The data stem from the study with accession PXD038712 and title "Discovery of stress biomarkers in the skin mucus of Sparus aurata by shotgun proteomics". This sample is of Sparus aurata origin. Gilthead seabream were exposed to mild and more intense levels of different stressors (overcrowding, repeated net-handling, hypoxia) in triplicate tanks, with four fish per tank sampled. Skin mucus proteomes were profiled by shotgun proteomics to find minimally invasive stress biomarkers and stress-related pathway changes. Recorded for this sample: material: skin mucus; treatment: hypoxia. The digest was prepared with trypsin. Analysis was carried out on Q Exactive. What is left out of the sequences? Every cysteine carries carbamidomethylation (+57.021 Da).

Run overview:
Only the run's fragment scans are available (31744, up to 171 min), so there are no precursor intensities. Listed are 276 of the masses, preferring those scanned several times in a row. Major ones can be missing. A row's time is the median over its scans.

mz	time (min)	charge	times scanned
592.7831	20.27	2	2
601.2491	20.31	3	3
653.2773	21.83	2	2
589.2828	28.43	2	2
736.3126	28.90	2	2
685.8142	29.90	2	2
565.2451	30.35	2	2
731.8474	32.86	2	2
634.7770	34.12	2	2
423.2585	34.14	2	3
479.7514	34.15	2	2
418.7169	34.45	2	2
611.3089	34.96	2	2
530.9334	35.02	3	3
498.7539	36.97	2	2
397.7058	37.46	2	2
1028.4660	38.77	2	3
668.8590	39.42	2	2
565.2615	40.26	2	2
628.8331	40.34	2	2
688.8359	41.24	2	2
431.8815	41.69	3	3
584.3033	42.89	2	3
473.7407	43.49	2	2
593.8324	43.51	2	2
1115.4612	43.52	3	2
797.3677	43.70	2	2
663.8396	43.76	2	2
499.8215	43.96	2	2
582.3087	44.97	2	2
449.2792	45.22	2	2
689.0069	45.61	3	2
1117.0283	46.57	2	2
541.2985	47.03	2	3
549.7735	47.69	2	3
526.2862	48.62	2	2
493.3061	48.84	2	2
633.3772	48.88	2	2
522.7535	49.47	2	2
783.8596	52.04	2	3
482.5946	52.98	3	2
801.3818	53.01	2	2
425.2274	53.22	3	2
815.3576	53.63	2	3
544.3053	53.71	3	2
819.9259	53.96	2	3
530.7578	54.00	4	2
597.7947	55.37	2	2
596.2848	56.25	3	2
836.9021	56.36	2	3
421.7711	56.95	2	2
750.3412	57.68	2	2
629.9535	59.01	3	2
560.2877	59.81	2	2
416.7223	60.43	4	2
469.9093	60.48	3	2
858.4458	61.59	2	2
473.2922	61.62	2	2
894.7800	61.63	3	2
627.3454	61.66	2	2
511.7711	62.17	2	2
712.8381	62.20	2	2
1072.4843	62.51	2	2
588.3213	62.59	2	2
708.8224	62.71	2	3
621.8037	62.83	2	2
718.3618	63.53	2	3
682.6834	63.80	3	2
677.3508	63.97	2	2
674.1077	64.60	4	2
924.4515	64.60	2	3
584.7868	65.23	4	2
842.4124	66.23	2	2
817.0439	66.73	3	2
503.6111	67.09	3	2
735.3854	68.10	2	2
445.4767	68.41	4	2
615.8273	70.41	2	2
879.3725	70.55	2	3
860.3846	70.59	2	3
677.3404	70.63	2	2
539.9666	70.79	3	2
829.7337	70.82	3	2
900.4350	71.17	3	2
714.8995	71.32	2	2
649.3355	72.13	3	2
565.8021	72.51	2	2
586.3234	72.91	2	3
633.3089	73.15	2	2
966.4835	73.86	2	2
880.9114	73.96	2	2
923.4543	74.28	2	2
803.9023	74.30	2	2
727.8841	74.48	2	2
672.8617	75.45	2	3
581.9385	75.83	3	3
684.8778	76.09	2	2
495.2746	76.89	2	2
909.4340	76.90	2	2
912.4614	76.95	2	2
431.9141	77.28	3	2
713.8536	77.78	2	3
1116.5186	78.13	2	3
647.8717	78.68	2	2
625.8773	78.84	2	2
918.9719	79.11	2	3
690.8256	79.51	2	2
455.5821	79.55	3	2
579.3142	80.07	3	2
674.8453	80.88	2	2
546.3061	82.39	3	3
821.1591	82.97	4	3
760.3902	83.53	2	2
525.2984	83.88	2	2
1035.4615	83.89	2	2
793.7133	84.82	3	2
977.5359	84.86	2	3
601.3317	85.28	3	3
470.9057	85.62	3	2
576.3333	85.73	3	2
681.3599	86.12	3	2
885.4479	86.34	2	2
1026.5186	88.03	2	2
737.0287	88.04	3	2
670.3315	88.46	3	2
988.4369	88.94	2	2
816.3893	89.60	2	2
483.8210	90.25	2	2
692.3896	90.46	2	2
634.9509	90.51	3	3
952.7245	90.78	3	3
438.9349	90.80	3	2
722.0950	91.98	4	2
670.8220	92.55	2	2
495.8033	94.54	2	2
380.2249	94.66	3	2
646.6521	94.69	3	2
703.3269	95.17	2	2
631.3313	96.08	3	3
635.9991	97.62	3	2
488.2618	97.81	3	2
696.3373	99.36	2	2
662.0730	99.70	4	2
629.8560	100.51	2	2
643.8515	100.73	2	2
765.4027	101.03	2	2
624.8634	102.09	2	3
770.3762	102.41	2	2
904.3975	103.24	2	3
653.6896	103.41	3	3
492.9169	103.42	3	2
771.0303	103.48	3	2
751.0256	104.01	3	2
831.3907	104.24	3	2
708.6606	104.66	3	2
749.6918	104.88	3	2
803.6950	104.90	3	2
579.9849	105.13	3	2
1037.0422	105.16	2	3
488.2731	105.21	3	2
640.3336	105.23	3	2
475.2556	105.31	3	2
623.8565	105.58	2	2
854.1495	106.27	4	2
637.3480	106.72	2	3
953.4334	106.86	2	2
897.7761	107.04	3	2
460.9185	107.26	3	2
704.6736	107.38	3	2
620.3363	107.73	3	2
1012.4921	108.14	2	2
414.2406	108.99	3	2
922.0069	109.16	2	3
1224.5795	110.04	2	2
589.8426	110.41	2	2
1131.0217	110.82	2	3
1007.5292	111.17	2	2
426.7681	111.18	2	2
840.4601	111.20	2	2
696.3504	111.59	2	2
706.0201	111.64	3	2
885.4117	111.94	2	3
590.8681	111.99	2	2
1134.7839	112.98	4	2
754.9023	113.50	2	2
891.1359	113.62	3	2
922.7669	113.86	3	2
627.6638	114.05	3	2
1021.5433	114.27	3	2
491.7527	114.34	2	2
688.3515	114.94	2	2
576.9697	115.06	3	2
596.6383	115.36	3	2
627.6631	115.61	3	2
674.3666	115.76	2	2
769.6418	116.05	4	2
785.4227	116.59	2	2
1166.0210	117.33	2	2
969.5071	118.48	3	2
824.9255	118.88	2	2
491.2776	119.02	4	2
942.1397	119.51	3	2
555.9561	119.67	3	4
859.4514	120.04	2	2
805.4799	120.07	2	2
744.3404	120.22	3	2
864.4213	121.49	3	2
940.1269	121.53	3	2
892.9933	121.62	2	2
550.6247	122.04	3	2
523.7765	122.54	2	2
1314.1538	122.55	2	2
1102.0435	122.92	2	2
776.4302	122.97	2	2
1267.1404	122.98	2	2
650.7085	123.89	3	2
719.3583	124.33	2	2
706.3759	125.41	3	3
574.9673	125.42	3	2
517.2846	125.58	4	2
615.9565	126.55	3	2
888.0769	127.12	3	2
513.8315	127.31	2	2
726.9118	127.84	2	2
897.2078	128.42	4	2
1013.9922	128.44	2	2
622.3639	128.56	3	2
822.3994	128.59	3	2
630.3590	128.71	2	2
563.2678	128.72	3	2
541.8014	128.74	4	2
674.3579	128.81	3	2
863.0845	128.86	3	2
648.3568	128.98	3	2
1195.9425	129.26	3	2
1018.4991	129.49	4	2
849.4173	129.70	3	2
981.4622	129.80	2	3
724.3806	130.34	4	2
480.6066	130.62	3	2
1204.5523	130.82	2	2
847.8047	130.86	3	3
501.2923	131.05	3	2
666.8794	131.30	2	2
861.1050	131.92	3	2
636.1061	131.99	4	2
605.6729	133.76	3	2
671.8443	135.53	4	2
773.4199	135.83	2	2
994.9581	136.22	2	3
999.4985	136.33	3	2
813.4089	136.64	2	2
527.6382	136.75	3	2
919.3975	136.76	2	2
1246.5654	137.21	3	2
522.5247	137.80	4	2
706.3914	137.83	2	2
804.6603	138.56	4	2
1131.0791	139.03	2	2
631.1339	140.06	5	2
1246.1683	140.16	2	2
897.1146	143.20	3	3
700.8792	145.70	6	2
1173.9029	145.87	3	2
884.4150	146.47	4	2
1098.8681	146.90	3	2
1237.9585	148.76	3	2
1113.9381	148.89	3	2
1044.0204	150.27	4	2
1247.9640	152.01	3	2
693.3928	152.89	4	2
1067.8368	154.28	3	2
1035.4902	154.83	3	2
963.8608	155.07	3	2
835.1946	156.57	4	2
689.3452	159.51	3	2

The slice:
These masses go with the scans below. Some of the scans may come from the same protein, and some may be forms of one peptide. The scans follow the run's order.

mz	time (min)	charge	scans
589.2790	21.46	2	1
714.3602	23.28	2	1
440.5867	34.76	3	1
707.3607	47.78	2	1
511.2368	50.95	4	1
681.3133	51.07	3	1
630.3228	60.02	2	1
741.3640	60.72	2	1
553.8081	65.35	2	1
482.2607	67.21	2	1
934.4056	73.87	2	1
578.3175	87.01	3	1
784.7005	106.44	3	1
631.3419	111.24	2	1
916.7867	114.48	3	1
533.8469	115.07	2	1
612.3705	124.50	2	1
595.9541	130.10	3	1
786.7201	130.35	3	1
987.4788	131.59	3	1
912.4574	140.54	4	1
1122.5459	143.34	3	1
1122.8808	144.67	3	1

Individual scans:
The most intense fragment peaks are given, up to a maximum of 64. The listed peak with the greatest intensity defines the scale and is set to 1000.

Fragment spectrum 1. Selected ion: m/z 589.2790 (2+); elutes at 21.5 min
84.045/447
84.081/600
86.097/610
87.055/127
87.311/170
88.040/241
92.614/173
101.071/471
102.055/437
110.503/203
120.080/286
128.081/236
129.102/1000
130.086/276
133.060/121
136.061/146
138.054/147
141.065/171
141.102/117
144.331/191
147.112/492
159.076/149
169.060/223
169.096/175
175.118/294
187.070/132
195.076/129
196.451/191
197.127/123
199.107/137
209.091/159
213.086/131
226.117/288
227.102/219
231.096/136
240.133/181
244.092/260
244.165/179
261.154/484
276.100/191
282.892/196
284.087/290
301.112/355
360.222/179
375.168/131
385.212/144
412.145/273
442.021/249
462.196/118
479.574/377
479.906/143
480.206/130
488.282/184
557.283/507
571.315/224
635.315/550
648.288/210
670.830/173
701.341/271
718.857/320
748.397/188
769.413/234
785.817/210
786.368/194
First choice: EGDQIM[+15.9949]QVNK (confident)
Source protein: Tight junction protein 3 (tjp3, A0A671U5G7)
Identified fragments:
- y1, 147.112
- y2, 261.154
- y3, 360.222
- y4, 488.282
- y5, 635.315
- y6, 748.397
- b2, 187.070
- y1-H2O, 129.102
- y1-NH3, 130.086
- y5-CH4SO, 571.315
- b2-H2O, 169.060
- b3-H2O, 284.087
- b4-H2O, 412.145
- a1, 102.055
- a2, 159.076
- internal GDQ, 301.112
- internal M[+15.9949]QV, 375.168
- E-H2O immonium, 84.045
- K-NH3 immonium, 84.081
- L/I immonium, 86.097
- N immonium, 87.055
- D immonium, 88.040
- Q immonium, 101.071

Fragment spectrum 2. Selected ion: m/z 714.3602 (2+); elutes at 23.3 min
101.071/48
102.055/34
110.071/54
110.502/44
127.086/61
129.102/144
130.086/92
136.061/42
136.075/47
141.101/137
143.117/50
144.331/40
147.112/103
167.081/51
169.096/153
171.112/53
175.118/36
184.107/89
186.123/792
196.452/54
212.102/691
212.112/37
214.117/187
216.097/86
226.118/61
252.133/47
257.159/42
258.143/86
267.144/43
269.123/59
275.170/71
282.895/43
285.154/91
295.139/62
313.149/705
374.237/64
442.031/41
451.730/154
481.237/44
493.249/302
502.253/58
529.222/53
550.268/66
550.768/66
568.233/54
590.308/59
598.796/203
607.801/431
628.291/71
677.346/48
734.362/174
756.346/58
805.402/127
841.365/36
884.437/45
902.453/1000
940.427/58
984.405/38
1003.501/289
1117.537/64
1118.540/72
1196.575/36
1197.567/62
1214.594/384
First choice: NVPNTPAGSSEVQK (confident)
Source protein: Matrin-type domain-containing protein (LOC115580872, A0A671XJJ4)
Identified fragments:
- y1, 147.112
- y2, 275.170
- y3, 374.237
- y5, 590.308
- y6, 677.346
- y7, 734.362
- y8, 805.402
- y9, 902.453
- y9++, 451.730
- y10, 1003.501
- y10++, 502.253
- y11, 1117.537
- y12, 1214.594
- y12++, 607.801
- b2, 214.117
- y1-H2O, 129.102
- y1-NH3, 130.086
- y2-H2O, 257.159
- y2-NH3, 258.143
- y9-H2O, 884.437
- y10-H2O++, 493.249
- y11-H2O++, 550.268
- y12-H2O, 1196.575
- y12-NH3, 1197.567
- y12-H2O++, 598.796
- a2, 186.123
- internal PA-CO, 141.101
- internal PA, 169.096
- internal PN-CO, 184.107
- internal PN, 212.102
- internal NT, 216.097
- internal PAG, 226.118
- internal PNT-H2O, 295.139
- internal PNT, 313.149
- internal PNTPA, 481.237
- internal PAGSSE, 529.222
- Q immonium, 101.071
- E immonium, 102.055
- y11-H2O++ isotope, 550.768
- y11 isotope, 1118.540

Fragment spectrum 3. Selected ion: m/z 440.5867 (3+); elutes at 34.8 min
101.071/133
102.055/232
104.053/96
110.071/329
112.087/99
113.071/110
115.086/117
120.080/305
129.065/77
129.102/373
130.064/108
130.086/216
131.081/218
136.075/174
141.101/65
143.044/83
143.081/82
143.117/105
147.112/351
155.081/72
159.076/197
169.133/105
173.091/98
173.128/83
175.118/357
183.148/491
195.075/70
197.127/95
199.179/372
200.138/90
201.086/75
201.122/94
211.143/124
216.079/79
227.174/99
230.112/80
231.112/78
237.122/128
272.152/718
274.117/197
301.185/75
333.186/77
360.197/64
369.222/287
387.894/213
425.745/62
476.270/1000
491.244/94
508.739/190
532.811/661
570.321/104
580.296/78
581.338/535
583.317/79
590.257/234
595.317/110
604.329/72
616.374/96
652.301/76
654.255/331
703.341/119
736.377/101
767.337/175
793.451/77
First choice: ASPITVRPEPPR (confident)
Source protein: Tight junction protein 3 (tjp3, A0A671U5G7)
Identified fragments:
- y1, 175.118
- y3, 369.222
- y5, 595.317
- y7++, 425.745
- y9++, 532.811
- y10++, 581.338
- y10+++, 387.894
- b2, 159.076
- a2, 131.081
- E immonium, 102.055
- R-NH3 immonium, 112.087

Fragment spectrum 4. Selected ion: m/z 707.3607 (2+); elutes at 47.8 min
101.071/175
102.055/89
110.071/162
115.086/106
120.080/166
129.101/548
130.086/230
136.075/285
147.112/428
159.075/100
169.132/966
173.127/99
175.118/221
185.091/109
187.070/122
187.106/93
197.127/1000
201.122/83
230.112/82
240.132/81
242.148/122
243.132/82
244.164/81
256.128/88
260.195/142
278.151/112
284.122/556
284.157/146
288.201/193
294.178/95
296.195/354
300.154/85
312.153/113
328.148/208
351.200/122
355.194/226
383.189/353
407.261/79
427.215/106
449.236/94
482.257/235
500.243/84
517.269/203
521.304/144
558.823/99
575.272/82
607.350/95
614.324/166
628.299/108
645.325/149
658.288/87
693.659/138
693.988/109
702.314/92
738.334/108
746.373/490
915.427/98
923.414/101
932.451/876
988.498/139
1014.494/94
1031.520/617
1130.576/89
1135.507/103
First choice: ADPVVWTQNQQK (confident)
Source protein: DnaJ (Hsp40) homolog, subfamily C, member 1 (DNAJC1, A0A671Z496)
Identified fragments:
- y1, 147.112
- y4, 517.269
- y5, 645.325
- y6, 746.373
- y7, 932.451
- y8, 1031.520
- y9, 1130.576
- y10++, 614.324
- b2, 187.070
- b3, 284.122
- b4, 383.189
- b5, 482.257
- y1-H2O, 129.101
- y1-NH3, 130.086
- y4-NH3, 500.243
- y5-NH3, 628.299
- y7-NH3, 915.427
- y8-NH3, 1014.494
- a2, 159.075
- a3, 256.128
- a4, 355.194
- internal PVV, 296.195
- internal DPV, 312.153
- Q immonium, 101.071

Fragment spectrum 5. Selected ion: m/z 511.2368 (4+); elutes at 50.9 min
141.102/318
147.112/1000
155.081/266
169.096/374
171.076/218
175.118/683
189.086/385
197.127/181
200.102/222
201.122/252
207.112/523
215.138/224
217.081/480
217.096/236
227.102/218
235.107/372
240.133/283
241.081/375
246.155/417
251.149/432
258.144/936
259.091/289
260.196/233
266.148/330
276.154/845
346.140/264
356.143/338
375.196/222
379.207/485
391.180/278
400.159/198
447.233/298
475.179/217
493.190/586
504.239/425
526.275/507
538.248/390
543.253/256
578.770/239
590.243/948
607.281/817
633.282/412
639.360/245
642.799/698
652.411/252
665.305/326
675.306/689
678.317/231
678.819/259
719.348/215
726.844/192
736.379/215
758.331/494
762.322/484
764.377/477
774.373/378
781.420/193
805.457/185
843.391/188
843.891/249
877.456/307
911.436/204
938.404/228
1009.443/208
First choice: FSEEPPAAGASSHVHFDEK (confident)
Source protein: Adipose secreted signaling protein (ADISSP, A0A671TUW4)
Identified fragments:
- y1, 147.112
- y2, 276.154
- y3, 391.180
- y4, 538.248
- y5, 675.306
- y6, 774.373
- y7, 911.436
- y9++, 543.253
- y10++, 578.770
- y11++, 607.281
- y12++, 642.799
- y13++, 678.317
- y14++, 726.844
- b2, 235.107
- b4, 493.190
- b5, 590.243
- b7, 758.331
- y2-H2O, 258.144
- b2-H2O, 217.096
- b3-H2O, 346.140
- b4-H2O, 475.179
- a2, 207.112
- internal PA-CO, 141.102
- internal PA, 169.096
- internal SE-CO, 189.086
- internal AAG, 200.102
- internal SE, 217.081
- internal EP, 227.102
- internal PAA, 240.133
- internal EE-H2O, 241.081
- internal EE, 259.091
- internal PPA, 266.148
- internal EEP, 356.143
- internal HFD, 400.159
- y13++ isotope, 678.819

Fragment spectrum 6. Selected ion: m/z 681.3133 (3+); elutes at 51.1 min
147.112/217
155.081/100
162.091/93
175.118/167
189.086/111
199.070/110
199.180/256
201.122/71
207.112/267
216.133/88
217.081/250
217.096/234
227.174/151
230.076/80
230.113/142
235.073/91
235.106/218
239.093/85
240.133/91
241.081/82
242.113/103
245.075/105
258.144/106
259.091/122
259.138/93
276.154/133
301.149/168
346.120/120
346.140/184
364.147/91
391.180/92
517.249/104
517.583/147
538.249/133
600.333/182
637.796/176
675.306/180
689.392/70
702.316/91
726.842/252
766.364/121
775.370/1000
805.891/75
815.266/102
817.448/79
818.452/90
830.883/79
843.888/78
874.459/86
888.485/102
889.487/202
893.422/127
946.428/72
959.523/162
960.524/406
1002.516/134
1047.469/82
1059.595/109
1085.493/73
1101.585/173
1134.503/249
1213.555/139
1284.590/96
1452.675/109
Same neutral mass as scan 5, at another charge and at about the same time. Recurring here: that scan's b2, y1, y2, y3, y4, y5 and y14++.
First choice: FSEEPPAAGASSHVHFDEK (confident)
Source protein: Adipose secreted signaling protein (ADISSP, A0A671TUW4)
Identified fragments:
- y1, 147.112
- y2, 276.154
- y3, 391.180
- y4, 538.249
- y5, 675.306
- y9, 1085.493
- y11, 1213.555
- y12, 1284.590
- y14, 1452.675
- y14++, 726.842
- y15++, 775.370
- b2, 235.106
- b3, 364.147
- y2-H2O, 258.144
- y7-H2O, 893.422
- y15-H2O++, 766.364
- y16-H2O++, 830.883
- b2-H2O, 217.096
- b3-H2O, 346.140
- a2, 207.112
- internal SE-CO, 189.086
- internal SE-H2O, 199.070
- internal SE, 217.081
- internal PAA, 240.133
- internal EE-H2O, 241.081
- internal DE, 245.075
- internal EE, 259.091
- internal SEE, 346.120
Probable co-eluting peptide: ILSTACDPELGGK/2 at m/z 680.84, with b2 227.174, y6 600.333, y9 946.428, y10 1047.469, y11 1134.503

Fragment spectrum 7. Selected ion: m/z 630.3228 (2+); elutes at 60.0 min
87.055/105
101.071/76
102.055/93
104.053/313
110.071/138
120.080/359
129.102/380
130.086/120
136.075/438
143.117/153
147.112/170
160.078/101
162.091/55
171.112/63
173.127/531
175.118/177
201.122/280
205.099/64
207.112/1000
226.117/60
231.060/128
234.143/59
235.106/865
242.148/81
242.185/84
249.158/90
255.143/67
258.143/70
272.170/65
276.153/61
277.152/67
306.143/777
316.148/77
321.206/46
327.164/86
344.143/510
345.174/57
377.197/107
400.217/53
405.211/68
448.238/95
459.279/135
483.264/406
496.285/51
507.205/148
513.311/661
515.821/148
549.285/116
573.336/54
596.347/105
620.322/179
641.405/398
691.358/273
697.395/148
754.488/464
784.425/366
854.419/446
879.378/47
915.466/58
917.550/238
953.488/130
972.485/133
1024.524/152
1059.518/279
First choice: SLSGMSTLPNPR (confident)
Source protein: Tight junction protein 3 (tjp3, A0A671U5G7)
Identified fragments:
- y1, 175.118
- y2, 272.170
- y4, 483.264
- y5, 596.347
- y6, 697.395
- y7, 784.425
- y8, 915.466
- y9, 972.485
- y10, 1059.518
- b2, 201.122
- b4, 345.174
- y2-NH3, 255.143
- b4-H2O, 327.164
- a2, 173.127
- internal LSG, 258.143
- N immonium, 87.055
- M immonium, 104.053
Probable co-eluting peptide: SFAVYAATATEK/2 at m/z 629.82, with y1 147.112, b2 235.106, y2 276.153, b3 306.143, y3 377.197, b4 405.211, y4 448.238, y5 549.285, y6 620.322, y7 691.358, y8 854.419, y9 953.488, y10 1024.524

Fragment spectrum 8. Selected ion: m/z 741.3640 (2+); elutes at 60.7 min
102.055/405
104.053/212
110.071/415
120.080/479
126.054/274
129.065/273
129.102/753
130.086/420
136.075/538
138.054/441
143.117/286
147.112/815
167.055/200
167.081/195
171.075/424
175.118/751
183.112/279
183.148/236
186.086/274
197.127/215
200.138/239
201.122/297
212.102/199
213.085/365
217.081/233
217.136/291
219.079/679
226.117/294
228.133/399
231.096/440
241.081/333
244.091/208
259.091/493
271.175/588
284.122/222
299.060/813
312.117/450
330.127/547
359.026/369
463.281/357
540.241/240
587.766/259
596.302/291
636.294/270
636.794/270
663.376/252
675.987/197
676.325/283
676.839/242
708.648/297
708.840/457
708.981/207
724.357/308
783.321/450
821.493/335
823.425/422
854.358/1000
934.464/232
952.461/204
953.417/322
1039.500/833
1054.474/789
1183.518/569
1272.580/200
First choice: EEALSEVQTSNFK (fairly confident)
Source protein: Utrophin (utrn, A0A671WSR7)
Identified fragments:
- y1, 147.112
- y5, 596.302
- y6, 724.357
- y7, 823.425
- y8, 952.461
- y9, 1039.500
- y12++, 676.839
- b2, 259.091
- b3, 330.127
- y1-H2O, 129.102
- y1-NH3, 130.086
- y8-H2O, 934.464
- b2-H2O, 241.081
- b3-H2O, 312.117
- a1, 102.055
- a2, 231.096
- F immonium, 120.080
Probable co-eluting peptide: AGGIETVANEYSDR/2 at m/z 741.34, with b2 129.065, y1 175.118, b3 186.086, y4 540.241, y6 783.321, y7 854.358, y9 1054.474, y10 1183.518

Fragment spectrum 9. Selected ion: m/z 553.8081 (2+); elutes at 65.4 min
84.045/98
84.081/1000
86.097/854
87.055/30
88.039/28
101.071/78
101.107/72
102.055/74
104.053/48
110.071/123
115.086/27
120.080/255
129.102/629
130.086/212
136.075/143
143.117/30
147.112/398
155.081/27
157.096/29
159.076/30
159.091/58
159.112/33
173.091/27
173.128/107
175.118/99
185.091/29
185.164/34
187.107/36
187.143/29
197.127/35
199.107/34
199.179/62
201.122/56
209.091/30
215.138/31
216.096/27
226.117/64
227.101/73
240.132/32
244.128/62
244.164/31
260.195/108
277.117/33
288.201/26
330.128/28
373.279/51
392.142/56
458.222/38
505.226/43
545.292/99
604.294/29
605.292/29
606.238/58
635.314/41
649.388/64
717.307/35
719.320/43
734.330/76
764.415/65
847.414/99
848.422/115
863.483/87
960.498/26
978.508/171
First choice: KDVDFELIK (confident)
Source protein: T-complex protein 1 subunit epsilon (CCT5, A0A671XH78)
Identified fragments:
- y1, 147.112
- y2, 260.195
- y3, 373.279
- y5, 649.388
- y6, 764.415
- y7, 863.483
- y8, 978.508
- b2, 244.128
- b4, 458.222
- b5, 605.292
- b6, 734.330
- b7, 847.414
- b8, 960.498
- y1-H2O, 129.102
- y1-NH3, 130.086
- b2-H2O, 226.117
- b2-NH3, 227.101
- b6-NH3, 717.307
- a1, 101.107
- p-NH3++, 545.292
- internal FE, 277.117
- internal DVD, 330.128
- internal DFE, 392.142
- internal DFEL, 505.226
- E-H2O immonium, 84.045
- K-NH3 immonium, 84.081
- L/I immonium, 86.097
- D immonium, 88.039
- E immonium, 102.055
- F immonium, 120.080

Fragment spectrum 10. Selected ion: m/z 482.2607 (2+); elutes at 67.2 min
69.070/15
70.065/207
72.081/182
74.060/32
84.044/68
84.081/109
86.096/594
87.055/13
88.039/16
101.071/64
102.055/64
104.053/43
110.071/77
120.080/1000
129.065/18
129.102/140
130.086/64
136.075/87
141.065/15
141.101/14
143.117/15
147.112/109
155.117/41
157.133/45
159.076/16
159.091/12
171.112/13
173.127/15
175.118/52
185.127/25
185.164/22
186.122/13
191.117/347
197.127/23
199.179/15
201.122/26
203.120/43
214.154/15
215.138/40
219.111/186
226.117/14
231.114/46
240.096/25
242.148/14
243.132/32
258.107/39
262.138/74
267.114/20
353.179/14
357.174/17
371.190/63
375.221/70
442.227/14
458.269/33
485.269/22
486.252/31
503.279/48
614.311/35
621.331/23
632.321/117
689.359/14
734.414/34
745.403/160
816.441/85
First choice: FAIEQLDK (confident)
Source protein: T-complex protein 1 subunit epsilon (CCT5, A0A671XH78)
Identified fragments:
- y1, 147.112
- y2, 262.138
- y3, 375.221
- y4, 503.279
- y5, 632.321
- y6, 745.403
- y7, 816.441
- b2, 219.111
- y1-H2O, 129.102
- y1-NH3, 130.086
- y4-H2O, 485.269
- y4-NH3, 486.252
- y5-H2O, 614.311
- a2, 191.117
- internal AI-CO, 157.133
- internal AI, 185.127
- internal QL-CO, 214.154
- internal IE-CO, 215.138
- internal EQ-H2O, 240.096
- internal QL, 242.148
- internal IE, 243.132
- internal EQ, 258.107
- internal IEQ-H2O, 353.179
- internal QLD, 357.174
- internal IEQ, 371.190
- internal AIEQ, 442.227
- E-H2O immonium, 84.044
- K-NH3 immonium, 84.081
- L/I immonium, 86.096
- D immonium, 88.039
- Q immonium, 101.071
- E immonium, 102.055
- F immonium, 120.080

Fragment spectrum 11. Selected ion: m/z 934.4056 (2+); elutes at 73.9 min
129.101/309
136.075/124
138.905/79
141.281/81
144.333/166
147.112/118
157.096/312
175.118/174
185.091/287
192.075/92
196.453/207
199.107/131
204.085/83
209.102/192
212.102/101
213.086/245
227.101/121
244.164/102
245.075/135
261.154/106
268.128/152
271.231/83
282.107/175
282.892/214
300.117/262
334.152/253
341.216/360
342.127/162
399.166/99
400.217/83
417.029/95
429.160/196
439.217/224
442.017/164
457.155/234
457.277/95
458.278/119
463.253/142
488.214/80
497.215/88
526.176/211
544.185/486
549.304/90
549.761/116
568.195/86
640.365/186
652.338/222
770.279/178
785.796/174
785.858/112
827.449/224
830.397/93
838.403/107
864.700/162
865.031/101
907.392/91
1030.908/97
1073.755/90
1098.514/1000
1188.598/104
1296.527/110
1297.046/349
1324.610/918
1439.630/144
First choice: SPDEDPEPYADNYSLR (confident)
Source protein: Tight junction protein 3 (tjp3, A0A671U5G7)
Identified fragments:
- y1, 175.118
- y5, 652.338
- y7, 838.403
- y9, 1098.514
- y9++, 549.761
- y11, 1324.610
- y12, 1439.630
- b2, 185.091
- b3, 300.117
- b4, 429.160
- b5, 544.185
- b7, 770.279
- b3-H2O, 282.107
- b5-H2O, 526.176
- a2, 157.096
- internal PE-CO, 199.107
- internal PD, 213.086
- internal PE, 227.101
- internal DE, 245.075
- internal PDE, 342.127
- internal PDED, 457.155
- Y immonium, 136.075

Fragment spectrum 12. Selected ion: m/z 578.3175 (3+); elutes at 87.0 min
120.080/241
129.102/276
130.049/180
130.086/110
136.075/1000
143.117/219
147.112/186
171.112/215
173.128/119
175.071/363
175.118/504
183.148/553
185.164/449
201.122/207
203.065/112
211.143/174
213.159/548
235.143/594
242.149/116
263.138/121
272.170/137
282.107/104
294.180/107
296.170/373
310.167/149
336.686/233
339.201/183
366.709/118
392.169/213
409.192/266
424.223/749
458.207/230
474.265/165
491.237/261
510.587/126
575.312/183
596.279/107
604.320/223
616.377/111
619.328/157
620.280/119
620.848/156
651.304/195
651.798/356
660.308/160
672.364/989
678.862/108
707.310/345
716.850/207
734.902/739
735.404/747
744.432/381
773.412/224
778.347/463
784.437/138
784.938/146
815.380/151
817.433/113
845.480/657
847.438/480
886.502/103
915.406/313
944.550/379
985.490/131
First choice: DRHPLLDITPTAVER (confident)
Source protein: Tight junction protein 3 (tjp3, A0A671U5G7)
Identified fragments:
- y1, 175.118
- y4, 474.265
- y5, 575.312
- y6, 672.364
- y6++, 336.686
- y7, 773.412
- y8, 886.502
- b3, 409.192
- b5, 619.328
- b5++, 310.167
- b6++, 366.709
- b7, 847.438
- b7++, 424.223
- b3-NH3, 392.169

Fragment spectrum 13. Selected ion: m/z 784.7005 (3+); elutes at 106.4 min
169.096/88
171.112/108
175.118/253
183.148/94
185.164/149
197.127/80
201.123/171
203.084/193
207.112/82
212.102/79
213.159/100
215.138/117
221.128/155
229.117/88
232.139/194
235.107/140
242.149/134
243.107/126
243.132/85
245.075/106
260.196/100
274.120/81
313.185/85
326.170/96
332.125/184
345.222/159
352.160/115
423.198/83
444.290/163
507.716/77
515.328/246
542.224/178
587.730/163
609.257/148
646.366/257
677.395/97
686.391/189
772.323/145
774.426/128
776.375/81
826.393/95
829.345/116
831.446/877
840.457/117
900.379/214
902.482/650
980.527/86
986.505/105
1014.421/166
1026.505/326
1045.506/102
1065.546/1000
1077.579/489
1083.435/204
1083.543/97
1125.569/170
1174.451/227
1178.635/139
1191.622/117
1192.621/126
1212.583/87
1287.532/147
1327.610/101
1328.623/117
First choice: VDHAGEYGANCIYAGQMAVLGR (confident)
Source protein: 5-demethoxyubiquinone hydroxylase, mitochondrial (COQ7, A0A2D1CH66)
Identified fragments:
- y1, 175.118
- y2, 232.139
- y3, 345.222
- y4, 444.290
- y5, 515.328
- y6, 646.366
- y7, 774.426
- y8, 831.446
- y9, 902.482
- y10, 1065.546
- y11, 1178.635
- b3, 352.160
- b4, 423.198
- b4++, 212.102
- b6, 609.257
- b7, 772.323
- b8, 829.345
- b9, 900.379
- b10, 1014.421
- b10++, 507.716
- b11, 1174.451
- b11++, 587.730
- b12, 1287.532
- internal AV, 171.112
- internal VL-CO, 185.164
- internal MA, 203.084
- internal YA-CO, 207.112
- internal VL, 213.159
- internal YA, 235.107
- internal GAN, 243.107
- internal CI, 274.120

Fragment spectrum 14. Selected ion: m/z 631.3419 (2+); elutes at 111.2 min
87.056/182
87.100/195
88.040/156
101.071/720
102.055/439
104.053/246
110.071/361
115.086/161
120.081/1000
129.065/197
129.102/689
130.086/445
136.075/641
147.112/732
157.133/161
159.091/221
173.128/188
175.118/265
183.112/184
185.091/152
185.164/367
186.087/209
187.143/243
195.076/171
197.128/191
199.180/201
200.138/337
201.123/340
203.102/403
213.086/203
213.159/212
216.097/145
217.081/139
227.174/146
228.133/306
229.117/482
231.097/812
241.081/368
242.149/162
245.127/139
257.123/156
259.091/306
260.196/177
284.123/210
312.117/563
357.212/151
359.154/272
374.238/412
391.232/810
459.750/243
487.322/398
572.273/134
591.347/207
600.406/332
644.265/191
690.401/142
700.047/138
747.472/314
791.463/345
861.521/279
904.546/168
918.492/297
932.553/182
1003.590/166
First choice: EEAANFLLNIK (confident)
Source protein: Tight junction protein 3 (tjp3, A0A671U5G7)
Identified fragments:
- y1, 147.112
- y2, 260.196
- y3, 374.238
- y4, 487.322
- y5, 600.406
- y6, 747.472
- y7, 861.521
- y8, 932.553
- y9, 1003.590
- b2, 259.091
- y1-H2O, 129.102
- y1-NH3, 130.086
- y3-NH3, 357.212
- b2-H2O, 241.081
- b3-H2O, 312.117
- b6-H2O, 644.265
- a1, 102.055
- a2, 231.097
- internal AAN, 257.123
- N immonium, 87.056
- F immonium, 120.081

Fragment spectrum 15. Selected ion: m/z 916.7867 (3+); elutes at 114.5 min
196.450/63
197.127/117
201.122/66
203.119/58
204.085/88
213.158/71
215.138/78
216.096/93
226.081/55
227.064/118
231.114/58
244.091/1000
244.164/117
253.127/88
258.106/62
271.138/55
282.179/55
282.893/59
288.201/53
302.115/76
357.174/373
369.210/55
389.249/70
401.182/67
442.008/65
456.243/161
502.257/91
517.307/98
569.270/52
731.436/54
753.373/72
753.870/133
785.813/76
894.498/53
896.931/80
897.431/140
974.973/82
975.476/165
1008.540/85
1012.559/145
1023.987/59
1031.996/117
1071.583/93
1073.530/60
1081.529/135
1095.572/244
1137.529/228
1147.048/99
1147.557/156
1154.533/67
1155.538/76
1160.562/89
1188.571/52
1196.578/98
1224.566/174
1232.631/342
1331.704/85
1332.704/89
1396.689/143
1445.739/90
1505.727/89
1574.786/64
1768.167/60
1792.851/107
First choice: DQIVMVNGVSMENVHSNYTIQTLR (confident)
Source protein: Tight junction protein 3 (tjp3, A0A671U5G7)
Identified fragments:
- y2, 288.201
- y3, 389.249
- y4, 517.307
- y6, 731.436
- y7, 894.498
- y8, 1008.540
- y9, 1095.572
- y10, 1232.631
- y11, 1331.704
- y12, 1445.739
- y13, 1574.786
- y15, 1792.851
- y15++, 896.931
- y17++, 974.973
- y18++, 1031.996
- y19++, 1081.529
- y20++, 1147.048
- y21++, 1196.578
- b2, 244.091
- b3, 357.174
- b4, 456.243
- b2-H2O, 226.081
- b2-NH3, 227.064
- b5-H2O, 569.270
- a2, 216.096
- internal TI-H2O, 197.127
- internal VM-CO, 203.119
- internal IV, 213.158
- internal TI, 215.138
- internal VM, 231.114
- internal VNG, 271.138
- y15++ isotope, 897.431
- y17++ isotope, 975.476
- y20++ isotope, 1147.557
- y11 isotope, 1332.704

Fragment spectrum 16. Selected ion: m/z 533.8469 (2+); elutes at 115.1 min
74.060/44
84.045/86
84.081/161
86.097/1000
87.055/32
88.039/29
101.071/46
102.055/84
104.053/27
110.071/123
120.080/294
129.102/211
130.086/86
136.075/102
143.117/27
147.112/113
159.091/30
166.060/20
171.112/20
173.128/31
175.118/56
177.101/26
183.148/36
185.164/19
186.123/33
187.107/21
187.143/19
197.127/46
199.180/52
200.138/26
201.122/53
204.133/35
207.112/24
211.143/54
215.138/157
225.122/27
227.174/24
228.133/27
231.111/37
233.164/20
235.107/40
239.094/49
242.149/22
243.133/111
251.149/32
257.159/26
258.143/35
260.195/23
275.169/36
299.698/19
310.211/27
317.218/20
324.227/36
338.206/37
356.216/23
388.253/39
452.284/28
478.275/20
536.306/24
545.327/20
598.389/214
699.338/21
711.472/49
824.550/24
First choice: ELIIPLIQK (confident)
Source protein: G-patch domain and KOW motifs-containing protein (gpkow, A0A671VZY2)
Identified fragments:
- y1, 147.112
- y2, 275.169
- y3, 388.253
- y5, 598.389
- y5++, 299.698
- y6, 711.472
- y7, 824.550
- b2, 243.133
- b3, 356.216
- y1-H2O, 129.102
- y1-NH3, 130.086
- y2-H2O, 257.159
- y2-NH3, 258.143
- b2-H2O, 225.122
- b3-H2O, 338.206
- a1, 102.055
- a2, 215.138
- internal IP-CO, 183.148
- internal LI-CO, 199.180
- internal IP, 211.143
- internal LI, 227.174
- internal IQ, 242.149
- internal IIP, 324.227
- internal PLIQ, 452.284
- E-H2O immonium, 84.045
- K-NH3 immonium, 84.081
- L/I immonium, 86.097
- Q immonium, 101.071

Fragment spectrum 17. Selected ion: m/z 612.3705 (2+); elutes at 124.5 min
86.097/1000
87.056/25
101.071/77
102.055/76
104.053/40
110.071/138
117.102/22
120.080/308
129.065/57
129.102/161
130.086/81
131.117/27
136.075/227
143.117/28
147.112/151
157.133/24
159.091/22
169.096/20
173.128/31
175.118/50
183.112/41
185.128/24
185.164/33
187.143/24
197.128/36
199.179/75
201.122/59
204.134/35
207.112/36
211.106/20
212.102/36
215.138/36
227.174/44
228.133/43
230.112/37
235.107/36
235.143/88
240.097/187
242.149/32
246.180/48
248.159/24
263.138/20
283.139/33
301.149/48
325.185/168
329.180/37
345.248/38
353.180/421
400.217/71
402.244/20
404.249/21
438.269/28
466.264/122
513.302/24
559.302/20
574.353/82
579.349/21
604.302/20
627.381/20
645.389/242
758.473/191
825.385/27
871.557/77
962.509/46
First choice: [-17.0265]-QQILLATQVVK (confident)
Source protein: T-complex protein 1 subunit epsilon (CCT5, A0A671XH78)
Identified fragments:
- y1, 147.112
- y2, 246.180
- y3, 345.248
- y5, 574.353
- y6, 645.389
- y7, 758.473
- y8, 871.557
- b2, 240.097
- b3, 353.180
- b4, 466.264
- b5, 579.349
- y1-H2O, 129.102
- y1-NH3, 130.086
- y6-H2O, 627.381
- a2, 212.102
- a3, 325.185
- a4, 438.269
- internal LA-CO, 157.133
- internal LA, 185.128
- internal IL-CO, 199.179
- internal IL, 227.174
- internal QV, 228.133
- internal TQ, 230.112
- internal QI, 242.149
- internal ATQ-H2O, 283.139
- internal ATQ, 301.149
- internal TQV, 329.180
- internal ATQV, 400.217
- L/I immonium, 86.097
- Q immonium, 101.071

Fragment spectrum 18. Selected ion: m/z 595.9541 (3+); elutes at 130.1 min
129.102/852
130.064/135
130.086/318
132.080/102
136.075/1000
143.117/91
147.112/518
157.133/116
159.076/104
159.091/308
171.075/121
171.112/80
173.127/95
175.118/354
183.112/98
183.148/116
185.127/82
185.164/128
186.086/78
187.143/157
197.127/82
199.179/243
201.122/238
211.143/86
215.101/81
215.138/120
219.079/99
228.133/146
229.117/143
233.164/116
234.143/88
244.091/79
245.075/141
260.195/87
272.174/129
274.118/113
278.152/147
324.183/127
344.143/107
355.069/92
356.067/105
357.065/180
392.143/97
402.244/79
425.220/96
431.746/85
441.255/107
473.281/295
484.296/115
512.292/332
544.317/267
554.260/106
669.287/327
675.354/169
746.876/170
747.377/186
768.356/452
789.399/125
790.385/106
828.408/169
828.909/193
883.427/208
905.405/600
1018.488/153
First choice: VRGQAYDDLVDEFMK (confident)
Source protein: Malic enzyme (ME1, A0A671WGN2)
Identified fragments:
- y1, 147.112
- y2, 278.152
- y3, 425.220
- y4, 554.260
- y5, 669.287
- y6, 768.356
- b4, 441.255
- b5, 512.292
- b6, 675.354
- b7, 790.385
- b8, 905.405
- b9, 1018.488
- y1-H2O, 129.102
- y1-NH3, 130.086
- a5, 484.296
- internal DDL, 344.143
- internal DEF, 392.143
- Y immonium, 136.075

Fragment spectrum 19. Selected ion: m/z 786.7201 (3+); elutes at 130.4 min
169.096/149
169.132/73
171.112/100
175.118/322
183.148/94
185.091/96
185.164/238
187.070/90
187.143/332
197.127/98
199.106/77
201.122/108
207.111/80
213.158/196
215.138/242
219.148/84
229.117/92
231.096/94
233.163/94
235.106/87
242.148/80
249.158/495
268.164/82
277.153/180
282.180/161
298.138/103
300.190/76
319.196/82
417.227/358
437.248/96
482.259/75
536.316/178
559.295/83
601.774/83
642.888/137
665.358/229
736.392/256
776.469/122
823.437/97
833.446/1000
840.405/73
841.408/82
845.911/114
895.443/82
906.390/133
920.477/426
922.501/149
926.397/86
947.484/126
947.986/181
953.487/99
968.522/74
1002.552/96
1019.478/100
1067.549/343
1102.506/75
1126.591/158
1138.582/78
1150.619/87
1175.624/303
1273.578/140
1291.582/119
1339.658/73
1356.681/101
First choice: YIEESHFLNSAFSPAEVYVR (confident)
Source protein: Acid phosphatase 6, lysophosphatidic (ACP6, A0A671W8M9)
Identified fragments:
- y1, 175.118
- y3, 437.248
- y4, 536.316
- y5, 665.358
- y6, 736.392
- y7, 833.446
- y7++, 417.227
- y8, 920.477
- y9, 1067.549
- y10, 1138.582
- y12, 1339.658
- b2, 277.153
- b7, 906.390
- b8, 1019.478
- b11, 1291.582
- b10-H2O++, 601.774
- b11-H2O, 1273.578
- a2, 249.158
- internal PA, 169.096
- internal SP, 185.091
- internal EV-CO, 201.122
- internal FS-CO, 207.111
- internal EV, 229.117
- internal FS, 235.106
- internal PAE, 298.138

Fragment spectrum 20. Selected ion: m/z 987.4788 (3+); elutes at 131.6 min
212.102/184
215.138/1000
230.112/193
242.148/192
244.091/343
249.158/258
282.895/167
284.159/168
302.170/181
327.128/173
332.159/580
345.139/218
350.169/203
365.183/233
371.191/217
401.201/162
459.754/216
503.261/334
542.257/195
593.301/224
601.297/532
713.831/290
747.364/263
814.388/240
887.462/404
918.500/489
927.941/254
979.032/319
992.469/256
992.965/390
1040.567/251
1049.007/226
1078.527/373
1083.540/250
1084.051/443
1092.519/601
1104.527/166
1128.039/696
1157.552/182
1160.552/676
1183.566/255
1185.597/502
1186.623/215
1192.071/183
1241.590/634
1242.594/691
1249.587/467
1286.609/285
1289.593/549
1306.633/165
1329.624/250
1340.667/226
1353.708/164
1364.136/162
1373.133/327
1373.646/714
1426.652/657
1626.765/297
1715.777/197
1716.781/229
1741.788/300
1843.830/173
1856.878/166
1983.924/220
First choice: VSYIGQDQLIQGCSAVYCPLEEFKR (fairly confident)
Source protein: Acid phosphatase 6, lysophosphatidic (ACP6, A0A671W8M9)
Identified fragments:
- y7, 918.500
- y7++, 459.754
- y8, 1078.527
- y9, 1241.590
- y10, 1340.667
- y14, 1715.777
- y15, 1843.830
- y21++, 1249.587
- b3, 350.169
- b3-H2O, 332.159
- y9 isotope, 1242.594
- y14 isotope, 1716.781
Probable co-eluting peptide: TLSSSTQASIEIDSLHEGTDFYTSITR/3 at m/z 987.14, with b2 215.138, b3 302.170, y7 887.462, y10 1160.552, y11 1289.593, y12 1426.652, y14 1626.765, y15 1741.788, b18 1856.878, y17 1983.924

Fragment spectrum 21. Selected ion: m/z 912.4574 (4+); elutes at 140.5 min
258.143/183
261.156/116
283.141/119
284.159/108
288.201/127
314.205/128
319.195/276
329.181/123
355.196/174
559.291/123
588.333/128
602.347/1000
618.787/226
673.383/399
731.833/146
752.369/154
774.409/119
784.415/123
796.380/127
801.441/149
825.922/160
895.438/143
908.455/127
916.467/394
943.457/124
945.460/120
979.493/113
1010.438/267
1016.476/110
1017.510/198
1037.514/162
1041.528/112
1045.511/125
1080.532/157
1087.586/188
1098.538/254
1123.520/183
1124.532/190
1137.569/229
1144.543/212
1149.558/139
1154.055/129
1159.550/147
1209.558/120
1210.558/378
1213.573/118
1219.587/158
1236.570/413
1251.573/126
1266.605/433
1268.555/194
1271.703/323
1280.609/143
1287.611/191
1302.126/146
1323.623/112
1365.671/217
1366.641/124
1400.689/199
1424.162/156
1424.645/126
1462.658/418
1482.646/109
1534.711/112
First choice: TVLDFDKFEDLQDESTLHLLQNEDQAPSVATK (fairly confident)
Source protein: Structural maintenance of chromosomes flexible hinge domain containing 1 (SMCHD1, A0A671V011)
Identified fragments:
- y3, 319.195
- y6, 602.347
- y7, 673.383
- y8, 801.441
- y9, 916.467
- y10, 1045.511
- y11, 1159.550
- y12, 1287.611
- y13, 1400.689
- y15++, 825.922
- y20++, 1098.538
- y25+++, 943.457
- y30+++, 1149.558
- b3, 314.205
- b10, 1210.558
- y8-NH3, 784.415
- y21-NH3++, 1154.055
- internal SVA, 258.143
- internal PSV, 284.159
- internal APSV, 355.196

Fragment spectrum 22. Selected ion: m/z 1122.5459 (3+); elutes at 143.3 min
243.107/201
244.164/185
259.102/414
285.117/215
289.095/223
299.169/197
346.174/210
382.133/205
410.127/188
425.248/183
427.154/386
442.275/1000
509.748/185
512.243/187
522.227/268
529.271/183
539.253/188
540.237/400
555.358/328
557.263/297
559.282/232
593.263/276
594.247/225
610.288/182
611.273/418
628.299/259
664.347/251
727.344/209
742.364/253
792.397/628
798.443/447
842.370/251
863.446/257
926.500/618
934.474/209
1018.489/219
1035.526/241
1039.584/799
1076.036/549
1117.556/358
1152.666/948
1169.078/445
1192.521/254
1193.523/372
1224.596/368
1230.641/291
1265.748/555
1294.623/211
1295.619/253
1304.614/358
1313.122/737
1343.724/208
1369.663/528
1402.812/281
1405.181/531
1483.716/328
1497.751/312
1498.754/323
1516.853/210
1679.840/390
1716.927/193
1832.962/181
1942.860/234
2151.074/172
First choice: SNGANLAICQWGFDDEANHLLLQNELPAVR (confident)
Source protein: T-complex protein 1 subunit epsilon (CCT5, A0A671XH78)
Identified fragments:
- y4, 442.275
- y5, 555.358
- y7, 798.443
- y8, 926.500
- y9, 1039.584
- y10, 1152.666
- y11, 1265.748
- y12, 1402.812
- y13, 1516.853
- y15, 1716.927
- y19, 2151.074
- y19++, 1076.036
- y20++, 1169.078
- y22++, 1313.122
- y23++, 1369.663
- y24++, 1405.181
- b3, 259.102
- b6, 557.263
- b7, 628.299
- y4-NH3, 425.248
- y21-NH3++, 1224.596
- y22-NH3++, 1304.614
- b5-NH3, 427.154
- b6-H2O, 539.253
- b6-NH3, 540.237
- b7-H2O, 610.288
- b7-NH3, 611.273
- a6, 529.271
- internal QN, 243.107
- internal CQ, 289.095
- internal ANL, 299.169

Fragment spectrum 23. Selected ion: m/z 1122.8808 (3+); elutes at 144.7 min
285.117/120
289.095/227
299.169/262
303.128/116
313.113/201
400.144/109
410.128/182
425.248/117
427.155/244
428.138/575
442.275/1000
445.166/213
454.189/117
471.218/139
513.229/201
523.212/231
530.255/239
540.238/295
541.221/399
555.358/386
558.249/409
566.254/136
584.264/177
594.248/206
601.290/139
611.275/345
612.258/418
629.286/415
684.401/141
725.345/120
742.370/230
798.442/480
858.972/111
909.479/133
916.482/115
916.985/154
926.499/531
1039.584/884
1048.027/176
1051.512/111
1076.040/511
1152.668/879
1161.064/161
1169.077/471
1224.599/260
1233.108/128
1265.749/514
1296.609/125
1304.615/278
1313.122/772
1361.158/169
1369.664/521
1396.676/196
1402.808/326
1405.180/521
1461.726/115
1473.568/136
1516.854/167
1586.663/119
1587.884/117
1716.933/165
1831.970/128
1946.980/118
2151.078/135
Against scan 22, this peptide measures about 1.00 Da heavier. The peaks in common include that scan's y13, y15, y19, y19++, y20++, y22++, y23++ and y24++.
First choice: SN[+0.9840]GANLAICQWGFDDEANHLLLQNELPAVR (fairly confident)
Source protein: T-complex protein 1 subunit epsilon (CCT5, A0A671XH78)
Identified fragments:
- y4, 442.275
- y5, 555.358
- y6, 684.401
- y7, 798.442
- y8, 926.499
- y9, 1039.584
- y10, 1152.668
- y11, 1265.749
- y12, 1402.808
- y13, 1516.854
- y14, 1587.884
- y15, 1716.933
- y15++, 858.972
- y16, 1831.970
- y16++, 916.482
- y17, 1946.980
- y19, 2151.078
- y19++, 1076.040
- y20++, 1169.077
- y21++, 1233.108
- y22++, 1313.122
- y23++, 1369.664
- y24++, 1405.180
- y25++, 1461.726
- b5, 445.166
- b6, 558.249
- b7, 629.286
- b8, 742.370
- y4-NH3, 425.248
- y8-NH3, 909.479
- y21-NH3++, 1224.599
- y22-NH3++, 1304.615
- y23-NH3++, 1361.158
- y24-NH3++, 1396.676
- b4-H2O, 313.113
- b5-H2O, 427.155
- b5-NH3, 428.138
- b6-H2O, 540.238
- b6-NH3, 541.221
- b7-H2O, 611.275
- b7-NH3, 612.258
- b8-NH3, 725.345
- a6, 530.255
- a7, 601.290
- internal CQ, 289.095
- internal ANL, 299.169
- y16++ isotope, 916.985

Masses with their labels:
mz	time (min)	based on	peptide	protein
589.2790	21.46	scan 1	EGDQIM[+15.9949]QVNK	tjp3
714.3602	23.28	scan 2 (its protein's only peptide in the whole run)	NVPNTPAGSSEVQK	Matrin-type domain-containing protein (A0A671XJJ4) (rests on one peptide)
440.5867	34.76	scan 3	ASPITVRPEPPR	tjp3
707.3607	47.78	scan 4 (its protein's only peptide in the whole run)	ADPVVWTQNQQK	DNAJC1 (rests on one peptide)
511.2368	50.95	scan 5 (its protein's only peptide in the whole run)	FSEEPPAAGASSHVHFDEK	ADISSP (rests on one peptide)
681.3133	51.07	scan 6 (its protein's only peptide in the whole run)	FSEEPPAAGASSHVHFDEK	ADISSP (rests on one peptide)
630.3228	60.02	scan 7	SLSGMSTLPNPR	tjp3
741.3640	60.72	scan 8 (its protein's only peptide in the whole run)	EEALSEVQTSNFK	utrn (rests on one peptide)
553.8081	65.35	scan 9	KDVDFELIK	CCT5
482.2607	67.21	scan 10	FAIEQLDK	CCT5
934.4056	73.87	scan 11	SPDEDPEPYADNYSLR	tjp3
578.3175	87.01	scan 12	DRHPLLDITPTAVER	tjp3
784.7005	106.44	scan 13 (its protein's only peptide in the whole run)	VDHAGEYGANCIYAGQMAVLGR	COQ7 (rests on one peptide)
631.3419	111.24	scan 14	EEAANFLLNIK	tjp3
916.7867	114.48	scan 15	DQIVMVNGVSMENVHSNYTIQTLR	tjp3
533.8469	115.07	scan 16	ELIIPLIQK	gpkow
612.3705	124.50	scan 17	[-17.0265]-QQILLATQVVK	CCT5
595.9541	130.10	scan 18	VRGQAYDDLVDEFMK	ME1
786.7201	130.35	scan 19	YIEESHFLNSAFSPAEVYVR	ACP6
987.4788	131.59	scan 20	VSYIGQDQLIQGCSAVYCPLEEFKR	ACP6
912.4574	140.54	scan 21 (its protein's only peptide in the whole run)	TVLDFDKFEDLQDESTLHLLQNEDQAPSVATK	SMCHD1 (rests on one peptide)
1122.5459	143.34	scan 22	SNGANLAICQWGFDDEANHLLLQNELPAVR	CCT5
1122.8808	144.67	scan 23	SN[+0.9840]GANLAICQWGFDDEANHLLLQNELPAVR	CCT5

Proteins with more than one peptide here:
- Scans 1, 3, 7, 11, 12, 14 and 15: 7 peptides of Tight junction protein 3 (tjp3, A0A671U5G7). These scans cover residues 92-115, 410-421, 482-493, 738-747, 756-766, 982-996 and 1166-1181 of its 1339 residues.
- Scans 9, 10, 17, 22 and 23: 4 peptides of T-complex protein 1 subunit epsilon (CCT5, A0A671XH78). These scans cover residues 143-150, 202-210, 294-323 and 515-525 of its 541 residues.
- Scans 19 and 20: 2 peptides of Acid phosphatase 6, lysophosphatidic (ACP6, A0A671W8M9). These scans cover residues 143-162 and 375-399 of its 424 residues.